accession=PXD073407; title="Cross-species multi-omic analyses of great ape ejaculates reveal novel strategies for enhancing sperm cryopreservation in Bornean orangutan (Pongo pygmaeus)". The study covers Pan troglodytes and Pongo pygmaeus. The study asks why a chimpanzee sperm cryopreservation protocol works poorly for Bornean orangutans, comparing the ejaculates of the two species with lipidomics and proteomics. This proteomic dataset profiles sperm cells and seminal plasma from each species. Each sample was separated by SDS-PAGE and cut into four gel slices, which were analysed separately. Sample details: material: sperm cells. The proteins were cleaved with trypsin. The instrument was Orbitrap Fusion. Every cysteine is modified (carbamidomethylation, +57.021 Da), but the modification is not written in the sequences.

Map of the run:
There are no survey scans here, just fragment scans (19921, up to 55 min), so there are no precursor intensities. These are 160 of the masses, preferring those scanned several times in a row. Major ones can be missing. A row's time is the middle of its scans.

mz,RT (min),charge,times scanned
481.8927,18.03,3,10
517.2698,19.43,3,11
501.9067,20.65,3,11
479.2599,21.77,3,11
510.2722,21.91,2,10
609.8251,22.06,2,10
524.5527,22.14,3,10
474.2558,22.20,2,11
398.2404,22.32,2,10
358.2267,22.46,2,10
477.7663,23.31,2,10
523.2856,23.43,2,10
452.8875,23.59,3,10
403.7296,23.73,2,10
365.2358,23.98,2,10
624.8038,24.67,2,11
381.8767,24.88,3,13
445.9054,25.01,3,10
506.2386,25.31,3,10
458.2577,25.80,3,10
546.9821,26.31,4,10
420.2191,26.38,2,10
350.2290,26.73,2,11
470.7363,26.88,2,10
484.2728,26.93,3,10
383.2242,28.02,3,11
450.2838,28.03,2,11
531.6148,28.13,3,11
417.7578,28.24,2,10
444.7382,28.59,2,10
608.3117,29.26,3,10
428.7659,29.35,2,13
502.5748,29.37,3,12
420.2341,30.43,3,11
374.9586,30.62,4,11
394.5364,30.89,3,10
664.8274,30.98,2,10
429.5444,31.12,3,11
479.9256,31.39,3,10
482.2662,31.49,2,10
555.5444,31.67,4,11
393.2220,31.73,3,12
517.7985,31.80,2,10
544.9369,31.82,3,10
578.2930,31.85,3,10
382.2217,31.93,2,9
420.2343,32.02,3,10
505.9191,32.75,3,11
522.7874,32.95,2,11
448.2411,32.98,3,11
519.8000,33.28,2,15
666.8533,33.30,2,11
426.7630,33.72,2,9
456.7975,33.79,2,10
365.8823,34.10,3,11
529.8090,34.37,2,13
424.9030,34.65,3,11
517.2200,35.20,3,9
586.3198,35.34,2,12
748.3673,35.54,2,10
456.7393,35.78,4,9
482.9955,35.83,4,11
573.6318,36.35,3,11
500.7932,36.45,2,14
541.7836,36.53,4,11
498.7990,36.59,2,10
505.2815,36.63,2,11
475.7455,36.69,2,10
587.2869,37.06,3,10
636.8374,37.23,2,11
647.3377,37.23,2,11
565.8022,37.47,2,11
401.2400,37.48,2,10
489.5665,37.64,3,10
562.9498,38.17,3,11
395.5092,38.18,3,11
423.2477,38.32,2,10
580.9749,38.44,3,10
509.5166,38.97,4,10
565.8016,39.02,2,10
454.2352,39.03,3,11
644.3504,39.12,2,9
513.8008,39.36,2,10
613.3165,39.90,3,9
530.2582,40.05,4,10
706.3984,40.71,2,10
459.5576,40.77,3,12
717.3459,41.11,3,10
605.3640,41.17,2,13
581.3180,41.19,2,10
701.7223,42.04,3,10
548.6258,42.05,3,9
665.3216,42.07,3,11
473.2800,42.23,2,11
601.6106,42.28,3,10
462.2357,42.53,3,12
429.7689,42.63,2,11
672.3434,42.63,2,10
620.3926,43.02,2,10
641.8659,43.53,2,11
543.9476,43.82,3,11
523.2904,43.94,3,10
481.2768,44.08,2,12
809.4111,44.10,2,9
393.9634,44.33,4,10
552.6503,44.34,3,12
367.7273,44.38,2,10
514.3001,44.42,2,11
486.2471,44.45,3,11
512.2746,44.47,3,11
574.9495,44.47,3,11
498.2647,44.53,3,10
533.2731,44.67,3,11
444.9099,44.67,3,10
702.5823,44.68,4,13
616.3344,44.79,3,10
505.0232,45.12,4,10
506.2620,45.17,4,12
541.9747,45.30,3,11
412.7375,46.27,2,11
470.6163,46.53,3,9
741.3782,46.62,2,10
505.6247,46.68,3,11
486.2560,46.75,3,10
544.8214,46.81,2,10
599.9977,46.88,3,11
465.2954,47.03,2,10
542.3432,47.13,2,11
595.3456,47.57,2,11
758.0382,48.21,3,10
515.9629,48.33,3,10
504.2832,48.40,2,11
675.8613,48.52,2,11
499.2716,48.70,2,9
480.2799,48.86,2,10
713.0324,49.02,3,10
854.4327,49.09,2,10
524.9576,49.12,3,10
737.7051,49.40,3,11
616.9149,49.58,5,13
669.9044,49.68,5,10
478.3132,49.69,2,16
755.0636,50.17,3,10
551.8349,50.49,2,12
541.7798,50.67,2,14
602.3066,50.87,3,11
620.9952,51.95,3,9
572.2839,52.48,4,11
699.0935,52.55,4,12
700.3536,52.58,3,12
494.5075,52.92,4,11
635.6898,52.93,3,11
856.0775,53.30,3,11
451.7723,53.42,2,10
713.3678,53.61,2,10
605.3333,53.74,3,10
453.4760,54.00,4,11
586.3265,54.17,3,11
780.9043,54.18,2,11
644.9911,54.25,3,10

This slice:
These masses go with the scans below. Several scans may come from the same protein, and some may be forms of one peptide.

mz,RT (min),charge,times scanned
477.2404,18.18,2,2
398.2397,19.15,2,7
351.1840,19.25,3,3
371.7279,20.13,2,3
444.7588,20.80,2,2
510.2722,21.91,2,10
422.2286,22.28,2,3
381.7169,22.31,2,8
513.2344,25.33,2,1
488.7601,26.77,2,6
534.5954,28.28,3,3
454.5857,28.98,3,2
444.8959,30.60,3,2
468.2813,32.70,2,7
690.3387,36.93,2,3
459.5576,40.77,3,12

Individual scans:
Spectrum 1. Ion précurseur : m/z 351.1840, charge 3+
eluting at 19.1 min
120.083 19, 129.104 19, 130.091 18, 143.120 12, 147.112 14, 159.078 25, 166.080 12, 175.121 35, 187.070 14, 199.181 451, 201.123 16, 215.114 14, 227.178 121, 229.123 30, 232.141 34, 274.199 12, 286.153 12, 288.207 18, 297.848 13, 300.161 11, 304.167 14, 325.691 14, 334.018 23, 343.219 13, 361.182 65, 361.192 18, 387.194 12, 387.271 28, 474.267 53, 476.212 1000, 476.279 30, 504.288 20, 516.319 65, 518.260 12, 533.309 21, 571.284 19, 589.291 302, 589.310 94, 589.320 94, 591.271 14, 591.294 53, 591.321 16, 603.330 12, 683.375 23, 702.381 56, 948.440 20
Call: none found

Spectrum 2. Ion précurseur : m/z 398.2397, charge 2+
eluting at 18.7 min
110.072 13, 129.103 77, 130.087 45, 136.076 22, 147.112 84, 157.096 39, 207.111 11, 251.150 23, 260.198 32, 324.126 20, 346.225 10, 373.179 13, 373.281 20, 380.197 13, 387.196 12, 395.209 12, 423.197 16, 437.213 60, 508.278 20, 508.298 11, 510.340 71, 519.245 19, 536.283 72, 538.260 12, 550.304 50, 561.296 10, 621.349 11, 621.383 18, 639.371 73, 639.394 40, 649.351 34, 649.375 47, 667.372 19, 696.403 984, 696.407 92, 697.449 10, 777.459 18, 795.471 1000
Call: VGEHILK - almost certain
Assigned peaks:
* 147.112 = y1
* 260.198 = y2
* 373.281 = y3
* 510.340 = y4
* 639.371 = y5
* 696.403 = y6
* 157.096 = b2
* 423.197 = b4
* 536.283 = b5
* 649.375 = b6
* 130.087 = y1-NH3
* 621.383 = y5-H2O
* 129.103 = a2
* 795.471 = parent
* 251.150 = HI internal
* 437.213 = GEHI internal
* 110.072 = Imm-H

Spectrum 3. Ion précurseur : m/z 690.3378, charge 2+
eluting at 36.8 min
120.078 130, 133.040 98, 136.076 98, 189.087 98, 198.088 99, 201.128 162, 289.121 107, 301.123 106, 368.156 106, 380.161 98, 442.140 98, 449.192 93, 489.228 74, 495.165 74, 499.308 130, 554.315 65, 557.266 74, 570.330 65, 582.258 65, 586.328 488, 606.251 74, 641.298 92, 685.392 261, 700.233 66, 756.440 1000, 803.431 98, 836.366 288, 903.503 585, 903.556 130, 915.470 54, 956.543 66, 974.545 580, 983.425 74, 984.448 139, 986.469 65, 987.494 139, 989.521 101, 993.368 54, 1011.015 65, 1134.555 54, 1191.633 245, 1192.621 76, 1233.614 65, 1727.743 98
Call: STGCAFAVSPNLR - almost certain
Assigned peaks:
* 499.308 = y4
* 586.328 = y5
* 685.392 = y6
* 756.440 = y7
* 903.503 = y8
* 974.545 = y9
* 1134.555 = y10
* 189.087 = b2
* 956.543 = y9-H2O
* 120.078 = Imm-F

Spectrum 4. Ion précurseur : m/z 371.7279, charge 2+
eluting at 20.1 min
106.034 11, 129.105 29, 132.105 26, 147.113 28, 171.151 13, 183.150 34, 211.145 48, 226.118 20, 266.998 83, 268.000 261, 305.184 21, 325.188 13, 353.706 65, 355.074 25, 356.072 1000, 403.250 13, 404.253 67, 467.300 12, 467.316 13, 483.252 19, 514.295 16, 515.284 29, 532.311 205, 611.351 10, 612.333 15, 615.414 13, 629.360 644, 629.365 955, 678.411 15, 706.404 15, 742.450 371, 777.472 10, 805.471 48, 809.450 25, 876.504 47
Call: LPQVSAK - almost certain
Assigned peaks:
* 147.113 = y1
* 305.184 = y3
* 404.253 = y4
* 532.311 = y5
* 629.360 = y6
* 211.145 = b2
* 514.295 = y5-H2O
* 515.284 = y5-NH3
* 611.351 = y6-H2O
* 612.333 = y6-NH3
* 183.150 = a2
* 742.450 = parent
* 325.188 = PQV internal

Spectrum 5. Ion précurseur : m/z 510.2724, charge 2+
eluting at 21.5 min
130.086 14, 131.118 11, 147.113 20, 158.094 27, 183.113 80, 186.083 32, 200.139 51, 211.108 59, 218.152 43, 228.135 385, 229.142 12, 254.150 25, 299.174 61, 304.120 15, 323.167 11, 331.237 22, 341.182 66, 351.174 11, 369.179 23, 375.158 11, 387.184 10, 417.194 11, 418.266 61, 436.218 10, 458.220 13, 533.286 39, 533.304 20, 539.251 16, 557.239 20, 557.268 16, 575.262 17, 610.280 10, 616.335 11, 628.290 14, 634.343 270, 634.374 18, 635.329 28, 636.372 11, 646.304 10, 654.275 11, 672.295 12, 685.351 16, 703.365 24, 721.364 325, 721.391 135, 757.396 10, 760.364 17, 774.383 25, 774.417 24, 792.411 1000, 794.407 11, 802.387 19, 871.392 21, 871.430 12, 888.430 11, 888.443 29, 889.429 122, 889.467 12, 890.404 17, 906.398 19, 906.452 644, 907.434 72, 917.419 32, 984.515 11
Call: INASTDSLAK - almost certain
Assigned peaks:
* 147.113 = y1
* 218.152 = y2
* 331.237 = y3
* 418.266 = y4
* 533.286 = y5
* 634.343 = y6
* 721.364 = y7
* 792.411 = y8
* 906.452 = y9
* 228.135 = b2
* 299.174 = b3
* 802.387 = b8
* 130.086 = y1-NH3
* 616.335 = y6-H2O
* 703.365 = y7-H2O
* 888.443 = y9-H2O
* 889.429 = y9-NH3
* 211.108 = b2-NH3
* 369.179 = b4-NH3
* 672.295 = b7-NH3
* 200.139 = a2

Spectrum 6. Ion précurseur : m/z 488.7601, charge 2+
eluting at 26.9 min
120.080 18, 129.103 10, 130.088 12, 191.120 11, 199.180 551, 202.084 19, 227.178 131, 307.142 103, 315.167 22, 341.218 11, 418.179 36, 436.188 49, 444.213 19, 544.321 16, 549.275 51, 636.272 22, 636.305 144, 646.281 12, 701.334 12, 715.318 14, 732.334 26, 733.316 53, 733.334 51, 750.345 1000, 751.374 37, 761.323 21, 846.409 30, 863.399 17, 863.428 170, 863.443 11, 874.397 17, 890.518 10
Call: LLNSLECK - almost certain
Assigned peaks:
* 307.142 = y2
* 436.188 = y3
* 549.275 = y4
* 636.305 = y5
* 750.345 = y6
* 863.428 = y7
* 227.178 = b2
* 341.218 = b3
* 129.103 = y1-H2O
* 130.088 = y1-NH3
* 418.179 = y3-H2O
* 732.334 = y6-H2O
* 733.316 = y6-NH3
* 846.409 = y7-NH3
* 199.180 = a2
* 202.084 = NS internal
* 315.167 = LNS internal

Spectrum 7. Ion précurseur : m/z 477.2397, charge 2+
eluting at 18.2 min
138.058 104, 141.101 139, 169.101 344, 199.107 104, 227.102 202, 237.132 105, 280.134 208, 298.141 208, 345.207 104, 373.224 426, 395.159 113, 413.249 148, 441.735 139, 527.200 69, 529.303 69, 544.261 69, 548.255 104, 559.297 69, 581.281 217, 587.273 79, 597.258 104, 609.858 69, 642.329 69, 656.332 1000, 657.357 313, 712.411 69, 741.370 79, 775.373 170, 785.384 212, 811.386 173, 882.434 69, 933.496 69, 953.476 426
Call: APEPADPTR - almost certain
Assigned peaks:
* 373.224 = y3
* 656.332 = y6
* 785.384 = y7
* 882.434 = y8
* 298.141 = b3
* 280.134 = b3-H2O
* 141.101 = a2
* 953.476 = parent

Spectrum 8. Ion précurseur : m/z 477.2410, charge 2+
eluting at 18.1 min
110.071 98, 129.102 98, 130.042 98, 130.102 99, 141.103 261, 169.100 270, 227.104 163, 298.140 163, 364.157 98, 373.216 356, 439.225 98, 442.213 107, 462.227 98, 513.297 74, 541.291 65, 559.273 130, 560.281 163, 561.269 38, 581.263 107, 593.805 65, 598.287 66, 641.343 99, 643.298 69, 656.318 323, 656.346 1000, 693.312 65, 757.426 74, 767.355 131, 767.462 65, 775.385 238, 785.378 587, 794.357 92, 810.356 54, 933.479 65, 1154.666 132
Same precursor as scan 7 and at about the same time. Shared peaks include that scan's b3, y3, y6 and y7.
Call: APEPADPTR - highly likely
Assigned peaks:
* 373.216 = y3
* 559.273 = y5
* 656.346 = y6
* 785.378 = y7
* 169.100 = b2
* 298.140 = b3
* 581.263 = b6
* 767.355 = y7-H2O
* 141.103 = a2
* 227.104 = PE internal

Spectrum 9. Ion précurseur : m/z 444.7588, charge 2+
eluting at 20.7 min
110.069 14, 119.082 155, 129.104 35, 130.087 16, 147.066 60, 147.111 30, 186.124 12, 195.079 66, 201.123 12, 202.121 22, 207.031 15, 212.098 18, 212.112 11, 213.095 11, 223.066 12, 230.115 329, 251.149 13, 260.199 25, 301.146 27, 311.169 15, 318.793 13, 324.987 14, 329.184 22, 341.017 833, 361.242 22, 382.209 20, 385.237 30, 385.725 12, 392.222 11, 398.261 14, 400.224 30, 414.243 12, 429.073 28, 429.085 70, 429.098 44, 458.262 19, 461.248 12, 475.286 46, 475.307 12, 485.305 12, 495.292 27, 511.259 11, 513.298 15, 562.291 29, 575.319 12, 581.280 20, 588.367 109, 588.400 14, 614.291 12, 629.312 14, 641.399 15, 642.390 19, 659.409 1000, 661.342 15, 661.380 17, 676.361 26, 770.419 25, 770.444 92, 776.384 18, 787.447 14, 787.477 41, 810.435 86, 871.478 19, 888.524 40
Call: TQALNTLK - almost certain
Assigned peaks:
* 147.111 = y1
* 260.199 = y2
* 361.242 = y3
* 475.286 = y4
* 588.367 = y5
* 659.409 = y6
* 787.477 = y7
* 230.115 = b2
* 301.146 = b3
* 130.087 = y1-NH3
* 458.262 = y4-NH3
* 641.399 = y6-H2O
* 642.390 = y6-NH3
* 770.444 = y7-NH3
* 385.237 = y7-H2O²⁺
* 385.725 = y7-NH3²⁺
* 511.259 = b5-NH3
* 202.121 = a2

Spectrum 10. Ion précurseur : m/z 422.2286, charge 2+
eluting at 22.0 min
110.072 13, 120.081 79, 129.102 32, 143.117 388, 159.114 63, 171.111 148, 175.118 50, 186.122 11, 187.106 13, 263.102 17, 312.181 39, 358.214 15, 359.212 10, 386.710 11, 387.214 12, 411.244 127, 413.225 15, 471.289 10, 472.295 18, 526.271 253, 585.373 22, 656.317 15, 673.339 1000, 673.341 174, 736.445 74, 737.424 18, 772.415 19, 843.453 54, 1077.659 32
Call: AVFDVHR - almost certain
Assigned peaks:
* 175.118 = y1
* 312.181 = y2
* 411.244 = y3
* 526.271 = y4
* 673.341 = y5
* 772.415 = y6
* 386.710 = y6²⁺
* 171.111 = b2
* 656.317 = y5-NH3
* 143.117 = a2
* 413.225 = parent-H2O²⁺
* 263.102 = FD internal
* 110.072 = Imm-H
* 120.081 = Imm-F

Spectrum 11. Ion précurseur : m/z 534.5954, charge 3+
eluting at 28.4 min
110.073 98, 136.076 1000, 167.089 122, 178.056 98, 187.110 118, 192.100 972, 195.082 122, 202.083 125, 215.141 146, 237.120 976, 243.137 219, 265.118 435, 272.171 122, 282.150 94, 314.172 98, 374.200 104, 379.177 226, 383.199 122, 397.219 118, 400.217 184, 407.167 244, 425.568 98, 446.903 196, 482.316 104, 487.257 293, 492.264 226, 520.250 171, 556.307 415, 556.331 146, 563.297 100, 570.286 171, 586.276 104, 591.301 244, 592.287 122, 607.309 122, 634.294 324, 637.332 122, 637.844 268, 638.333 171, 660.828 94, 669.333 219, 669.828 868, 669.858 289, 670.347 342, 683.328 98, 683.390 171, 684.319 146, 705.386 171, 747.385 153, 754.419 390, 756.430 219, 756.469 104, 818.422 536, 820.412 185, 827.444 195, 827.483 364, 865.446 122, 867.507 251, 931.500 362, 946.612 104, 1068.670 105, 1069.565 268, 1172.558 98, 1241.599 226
Call: YTPDGHLALM(ox)SQPR - almost certain
Assigned peaks:
* 272.171 = y2
* 487.257 = y4
* 634.294 = y5
* 747.385 = y6
* 374.200 = y6²⁺
* 818.422 = y7
* 931.500 = y8
* 563.297 = y10²⁺
* 669.333 = y12²⁺
* 265.118 = b2
* 383.199 = y3-NH3
* 754.419 = y7-CH4SO
* 867.507 = y8-CH4SO
* 637.332 = y12-CH4SO²⁺
* 660.828 = y12-NH3²⁺
* 237.120 = a2
* 407.167 = PDGH internal
* 520.250 = PDGHL internal
* 110.073 = Imm-H
* 136.076 = Imm-Y

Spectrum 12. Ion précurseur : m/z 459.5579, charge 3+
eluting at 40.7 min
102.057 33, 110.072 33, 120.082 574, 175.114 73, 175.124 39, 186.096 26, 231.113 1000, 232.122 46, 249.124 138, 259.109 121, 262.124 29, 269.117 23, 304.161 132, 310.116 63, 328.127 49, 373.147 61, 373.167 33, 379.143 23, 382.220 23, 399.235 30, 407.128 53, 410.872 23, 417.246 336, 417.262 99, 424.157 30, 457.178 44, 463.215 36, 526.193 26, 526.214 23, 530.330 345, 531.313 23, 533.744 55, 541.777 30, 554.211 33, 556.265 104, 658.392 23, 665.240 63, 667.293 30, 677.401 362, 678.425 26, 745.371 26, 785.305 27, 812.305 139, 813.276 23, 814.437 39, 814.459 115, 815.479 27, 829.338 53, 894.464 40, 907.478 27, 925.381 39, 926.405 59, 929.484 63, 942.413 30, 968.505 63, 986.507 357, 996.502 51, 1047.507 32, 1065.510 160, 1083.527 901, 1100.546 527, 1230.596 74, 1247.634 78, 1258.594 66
Call: EFNGDHFLLER - almost certain
Assigned peaks:
* 304.161 = y2
* 417.246 = y3
* 530.330 = y4
* 677.401 = y5
* 814.459 = y6
* 929.484 = y7
* 986.507 = y8
* 1100.546 = y9
* 399.235 = y3-H2O
* 968.505 = y8-H2O
* 1083.527 = y9-NH3
* 541.777 = y9-H2O²⁺
* 1230.596 = y10-NH3
* 259.109 = b2-H2O
* 373.147 = b3-H2O
* 942.413 = b8-H2O
* 249.124 = a2
* 310.116 = GDH internal
* 424.157 = NGDH internal
* 110.072 = Imm-H
* 120.082 = Imm-F

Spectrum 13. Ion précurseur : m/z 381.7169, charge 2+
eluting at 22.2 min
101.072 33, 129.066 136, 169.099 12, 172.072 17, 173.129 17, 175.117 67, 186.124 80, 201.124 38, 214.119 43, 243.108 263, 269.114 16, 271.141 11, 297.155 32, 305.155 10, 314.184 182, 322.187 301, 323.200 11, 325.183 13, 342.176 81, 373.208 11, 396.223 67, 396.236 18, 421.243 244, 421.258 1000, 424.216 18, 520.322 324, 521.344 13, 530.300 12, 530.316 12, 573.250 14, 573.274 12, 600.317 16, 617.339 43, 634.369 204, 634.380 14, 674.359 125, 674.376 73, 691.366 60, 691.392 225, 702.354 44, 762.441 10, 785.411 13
Call: AGNVVFR - almost certain
Assigned peaks:
* 175.117 = y1
* 322.187 = y2
* 421.258 = y3
* 520.322 = y4
* 634.369 = y5
* 691.392 = y6
* 129.066 = b2
* 243.108 = b3
* 342.176 = b4
* 305.155 = y2-NH3
* 617.339 = y5-NH3
* 674.359 = y6-NH3
* 424.216 = b5-NH3
* 101.072 = a2
* 314.184 = a4
* 373.208 = parent-NH3²⁺
* 172.072 = GN internal
* 186.124 = NV-CO internal
* 214.119 = NV internal
* 271.141 = GNV internal

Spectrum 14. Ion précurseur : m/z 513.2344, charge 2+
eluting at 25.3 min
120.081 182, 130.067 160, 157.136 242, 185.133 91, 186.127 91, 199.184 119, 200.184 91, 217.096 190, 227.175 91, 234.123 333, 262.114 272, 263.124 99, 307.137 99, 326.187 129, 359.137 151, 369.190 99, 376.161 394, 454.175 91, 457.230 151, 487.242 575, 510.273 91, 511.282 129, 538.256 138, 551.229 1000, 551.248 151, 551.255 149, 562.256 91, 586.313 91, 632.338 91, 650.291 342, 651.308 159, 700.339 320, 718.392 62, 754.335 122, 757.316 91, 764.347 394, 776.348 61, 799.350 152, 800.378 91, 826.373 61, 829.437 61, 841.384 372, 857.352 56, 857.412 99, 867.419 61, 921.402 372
Call: NFNVPM(ox)CK - highly likely
Assigned peaks:
* 307.137 = y2
* 454.175 = y3
* 551.229 = y4
* 650.291 = y5
* 764.347 = y6
* 262.114 = b2
* 376.161 = b3
* 700.339 = y6-CH4SO
* 359.137 = b3-NH3
* 234.123 = a2
* 120.081 = Imm-F

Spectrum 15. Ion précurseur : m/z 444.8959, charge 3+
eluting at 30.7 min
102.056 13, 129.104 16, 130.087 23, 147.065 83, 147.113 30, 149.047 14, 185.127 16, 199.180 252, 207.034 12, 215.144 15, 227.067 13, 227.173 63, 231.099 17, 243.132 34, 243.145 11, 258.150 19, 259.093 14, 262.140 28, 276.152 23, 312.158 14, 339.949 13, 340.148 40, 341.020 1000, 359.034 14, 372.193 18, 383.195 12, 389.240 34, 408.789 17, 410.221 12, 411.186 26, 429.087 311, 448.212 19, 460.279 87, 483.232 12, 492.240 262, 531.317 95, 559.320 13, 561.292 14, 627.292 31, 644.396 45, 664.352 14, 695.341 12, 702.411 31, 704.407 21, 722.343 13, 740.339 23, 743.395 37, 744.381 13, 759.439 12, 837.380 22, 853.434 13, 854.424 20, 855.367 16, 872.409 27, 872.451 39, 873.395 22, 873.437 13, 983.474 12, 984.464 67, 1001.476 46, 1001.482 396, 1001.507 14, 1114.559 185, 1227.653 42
Call: not identified

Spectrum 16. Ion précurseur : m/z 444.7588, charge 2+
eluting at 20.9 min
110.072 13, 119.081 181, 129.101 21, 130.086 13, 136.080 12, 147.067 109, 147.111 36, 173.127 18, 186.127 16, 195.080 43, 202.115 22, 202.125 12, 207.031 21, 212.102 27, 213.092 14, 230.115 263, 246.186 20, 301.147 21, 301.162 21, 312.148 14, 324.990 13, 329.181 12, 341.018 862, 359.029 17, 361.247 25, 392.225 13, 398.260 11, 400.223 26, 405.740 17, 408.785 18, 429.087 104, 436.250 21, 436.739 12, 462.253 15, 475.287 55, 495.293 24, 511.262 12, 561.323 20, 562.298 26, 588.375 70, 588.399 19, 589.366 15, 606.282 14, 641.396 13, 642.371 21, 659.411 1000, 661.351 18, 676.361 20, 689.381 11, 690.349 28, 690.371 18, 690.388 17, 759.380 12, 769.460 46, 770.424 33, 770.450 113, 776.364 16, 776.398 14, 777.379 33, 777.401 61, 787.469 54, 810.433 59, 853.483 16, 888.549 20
The same precursor as scan 9 and at about the same time. The peaks in common include that scan's b2, b3, y1, y3, y4, y5, y6 and y7.
Call: TQALNTLK - almost certain
Assigned peaks:
* 147.111 = y1
* 361.247 = y3
* 475.287 = y4
* 588.375 = y5
* 659.411 = y6
* 787.469 = y7
* 230.115 = b2
* 301.147 = b3
* 130.086 = y1-NH3
* 641.396 = y6-H2O
* 642.371 = y6-NH3
* 769.460 = y7-H2O
* 770.450 = y7-NH3
* 212.102 = b2-H2O
* 202.115 = a2
* 436.250 = parent-NH3²⁺
* 329.181 = LNT internal
* 400.223 = ALNT internal

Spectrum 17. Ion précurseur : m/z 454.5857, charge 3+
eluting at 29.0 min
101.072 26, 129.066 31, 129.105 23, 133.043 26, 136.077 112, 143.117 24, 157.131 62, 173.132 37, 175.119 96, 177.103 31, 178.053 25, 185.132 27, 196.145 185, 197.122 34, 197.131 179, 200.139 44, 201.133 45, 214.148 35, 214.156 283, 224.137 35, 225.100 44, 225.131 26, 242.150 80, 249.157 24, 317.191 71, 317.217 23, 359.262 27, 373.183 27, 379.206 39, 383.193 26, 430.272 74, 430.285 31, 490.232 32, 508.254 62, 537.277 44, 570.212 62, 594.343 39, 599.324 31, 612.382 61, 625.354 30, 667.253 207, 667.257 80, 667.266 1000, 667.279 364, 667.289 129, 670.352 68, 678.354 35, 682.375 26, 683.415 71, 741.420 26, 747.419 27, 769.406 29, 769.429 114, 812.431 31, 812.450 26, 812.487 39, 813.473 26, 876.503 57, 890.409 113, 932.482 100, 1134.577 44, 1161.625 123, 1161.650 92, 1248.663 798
Call: ISERPSVYLAAR - highly likely
Assigned peaks:
* 175.119 = y1
* 317.191 = y3
* 430.272 = y4
* 876.503 = y8
* 1161.650 = y10
* 1248.663 = y11
* 670.352 = b6
* 769.429 = b7
* 932.482 = b8
* 173.132 = a2
* 373.183 = SER internal
* 136.077 = Imm-Y

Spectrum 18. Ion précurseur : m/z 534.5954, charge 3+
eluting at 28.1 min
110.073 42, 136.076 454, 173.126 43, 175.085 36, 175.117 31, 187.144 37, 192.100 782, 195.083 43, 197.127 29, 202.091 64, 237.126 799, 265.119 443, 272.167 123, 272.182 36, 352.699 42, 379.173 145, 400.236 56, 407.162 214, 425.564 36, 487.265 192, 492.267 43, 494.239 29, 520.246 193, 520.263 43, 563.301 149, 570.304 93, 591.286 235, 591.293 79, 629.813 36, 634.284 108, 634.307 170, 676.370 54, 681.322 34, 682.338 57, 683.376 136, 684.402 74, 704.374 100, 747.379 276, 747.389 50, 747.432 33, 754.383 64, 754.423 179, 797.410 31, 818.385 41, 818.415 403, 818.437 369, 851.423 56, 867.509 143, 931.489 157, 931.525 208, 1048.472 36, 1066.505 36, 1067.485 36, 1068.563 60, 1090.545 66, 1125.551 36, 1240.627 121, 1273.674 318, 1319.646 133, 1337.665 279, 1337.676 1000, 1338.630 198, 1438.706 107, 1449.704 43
Same precursor as scan 11 and at about the same time. Shared peaks include that scan's b2, y2, y4, y5, y6, y7, y8 and y10²⁺.
Call: YTPDGHLALM(ox)SQPR - almost certain
Assigned peaks:
* 175.117 = y1
* 272.167 = y2
* 400.236 = y3
* 487.265 = y4
* 634.307 = y5
* 747.379 = y6
* 818.415 = y7
* 931.489 = y8
* 1068.563 = y9
* 563.301 = y10²⁺
* 1240.627 = y11
* 1337.665 = y12
* 1438.706 = y13
* 265.119 = b2
* 570.304 = y5-CH4SO
* 754.423 = y7-CH4SO
* 867.509 = y8-CH4SO
* 1273.674 = y12-CH4SO
* 1319.646 = y12-H2O
* 237.126 = a2
* 591.286 = PDGHLA internal
* 110.073 = Imm-H
* 136.076 = Imm-Y

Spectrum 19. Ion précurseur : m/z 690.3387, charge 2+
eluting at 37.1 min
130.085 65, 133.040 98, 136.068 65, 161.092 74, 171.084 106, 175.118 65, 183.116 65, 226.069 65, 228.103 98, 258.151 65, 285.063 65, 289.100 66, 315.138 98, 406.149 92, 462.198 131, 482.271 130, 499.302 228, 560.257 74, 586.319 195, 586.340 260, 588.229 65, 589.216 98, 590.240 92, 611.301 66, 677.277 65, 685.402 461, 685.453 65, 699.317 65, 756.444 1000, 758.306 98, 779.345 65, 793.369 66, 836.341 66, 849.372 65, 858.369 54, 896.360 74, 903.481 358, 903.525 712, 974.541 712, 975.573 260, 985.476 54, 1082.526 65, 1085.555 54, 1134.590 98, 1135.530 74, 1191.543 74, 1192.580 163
The same precursor as scan 3 and at about the same time. Shared peaks include scan 3's y4, y5, y6, y7 and y9.
Call: STGCAFAVSPNLR - almost certain
Assigned peaks:
* 175.118 = y1
* 499.302 = y4
* 586.340 = y5
* 685.402 = y6
* 756.444 = y7
* 903.525 = y8
* 974.541 = y9
* 1134.590 = y10
* 406.149 = b4
* 482.271 = y4-NH3
* 228.103 = b3-H2O
* 677.277 = b7-H2O
* 161.092 = a2
* 289.100 = GCA internal

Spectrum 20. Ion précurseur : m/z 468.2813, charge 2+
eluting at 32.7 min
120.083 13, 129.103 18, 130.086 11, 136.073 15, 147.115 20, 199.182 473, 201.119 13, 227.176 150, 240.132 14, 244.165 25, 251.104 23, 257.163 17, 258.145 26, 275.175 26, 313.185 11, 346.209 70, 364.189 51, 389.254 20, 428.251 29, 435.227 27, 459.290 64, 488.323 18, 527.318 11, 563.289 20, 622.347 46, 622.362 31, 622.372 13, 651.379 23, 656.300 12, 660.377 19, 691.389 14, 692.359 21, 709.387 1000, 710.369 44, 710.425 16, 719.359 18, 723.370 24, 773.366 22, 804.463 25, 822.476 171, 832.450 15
Call: LLSYLAQK - almost certain
Assigned peaks:
* 147.115 = y1
* 275.175 = y2
* 346.209 = y3
* 459.290 = y4
* 622.362 = y5
* 709.387 = y6
* 822.476 = y7
* 227.176 = b2
* 129.103 = y1-H2O
* 130.086 = y1-NH3
* 257.163 = y2-H2O
* 258.145 = y2-NH3
* 691.389 = y6-H2O
* 692.359 = y6-NH3
* 804.463 = y7-H2O
* 199.182 = a2
* 251.104 = SY internal
* 364.189 = LSY internal
* 435.227 = SYLA internal
* 136.073 = Imm-Y

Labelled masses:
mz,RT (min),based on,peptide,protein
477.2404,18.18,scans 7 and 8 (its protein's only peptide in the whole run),APEPADPTR,T0149385 isoform 1 (A0A6D2VZX4) (rests on one peptide)
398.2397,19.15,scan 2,VGEHILK,AKAP4 isoform 1 (A0A2J8JH75)
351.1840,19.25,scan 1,unlabelled,-
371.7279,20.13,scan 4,LPQVSAK,AKAP4 isoform 1 (A0A2J8JH75)
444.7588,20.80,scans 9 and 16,TQALNTLK,ARMC12 isoform 2 (A0A2J8NZ06)
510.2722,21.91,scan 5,INASTDSLAK,AKAP4 isoform 1 (A0A2J8JH75)
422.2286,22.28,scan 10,AVFDVHR,Succinyl-CoA:3-ketoacid-coenzyme A transferase (G2HGY4)
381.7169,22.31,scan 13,AGNVVFR,Succinyl-CoA:3-ketoacid-coenzyme A transferase (G2HGY4)
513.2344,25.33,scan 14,NFNVPM(ox)CK,Succinyl-CoA:3-ketoacid-coenzyme A transferase (G2HGY4)
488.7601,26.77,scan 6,LLNSLECK,ARMC12 isoform 2 (A0A2J8NZ06)
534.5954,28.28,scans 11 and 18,YTPDGHLALM(ox)SQPR,Succinyl-CoA:3-ketoacid-coenzyme A transferase (G2HGY4)
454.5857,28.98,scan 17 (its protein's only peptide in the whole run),ISERPSVYLAAR,CYLC2 (rests on one peptide)
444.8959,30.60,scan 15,unlabelled,-
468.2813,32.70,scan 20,LLSYLAQK,ARMC12 isoform 2 (A0A2J8NZ06)
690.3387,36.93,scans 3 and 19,STGCAFAVSPNLR,Succinyl-CoA:3-ketoacid-coenzyme A transferase (G2HGY4)
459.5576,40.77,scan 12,EFNGDHFLLER,Succinyl-CoA:3-ketoacid-coenzyme A transferase (G2HGY4)

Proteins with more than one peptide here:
- Scans 2, 4 and 5: 3 peptides of AKAP4 isoform 1 (CK820_G0047716, A0A2J8JH75, Pan troglodytes). These scans cover residues 496-502, 533-542 and 804-810 of its 854 residues.
- Scans 3, 10, 11, 12, 13, 14, 18 and 19: 6 peptides of Succinyl-CoA:3-ketoacid-coenzyme A transferase (G2HGY4, Pan troglodytes). These scans cover residues 174-187, 191-201, 218-224, 229-236, 471-477 and 498-510 of its 517 residues.
- Scans 6, 9, 16 and 20: 3 peptides of ARMC12 isoform 2 (CK820_G0007069, A0A2J8NZ06, Pan troglodytes). These scans cover residues 99-106, 154-161 and 238-245 of its 366 residues.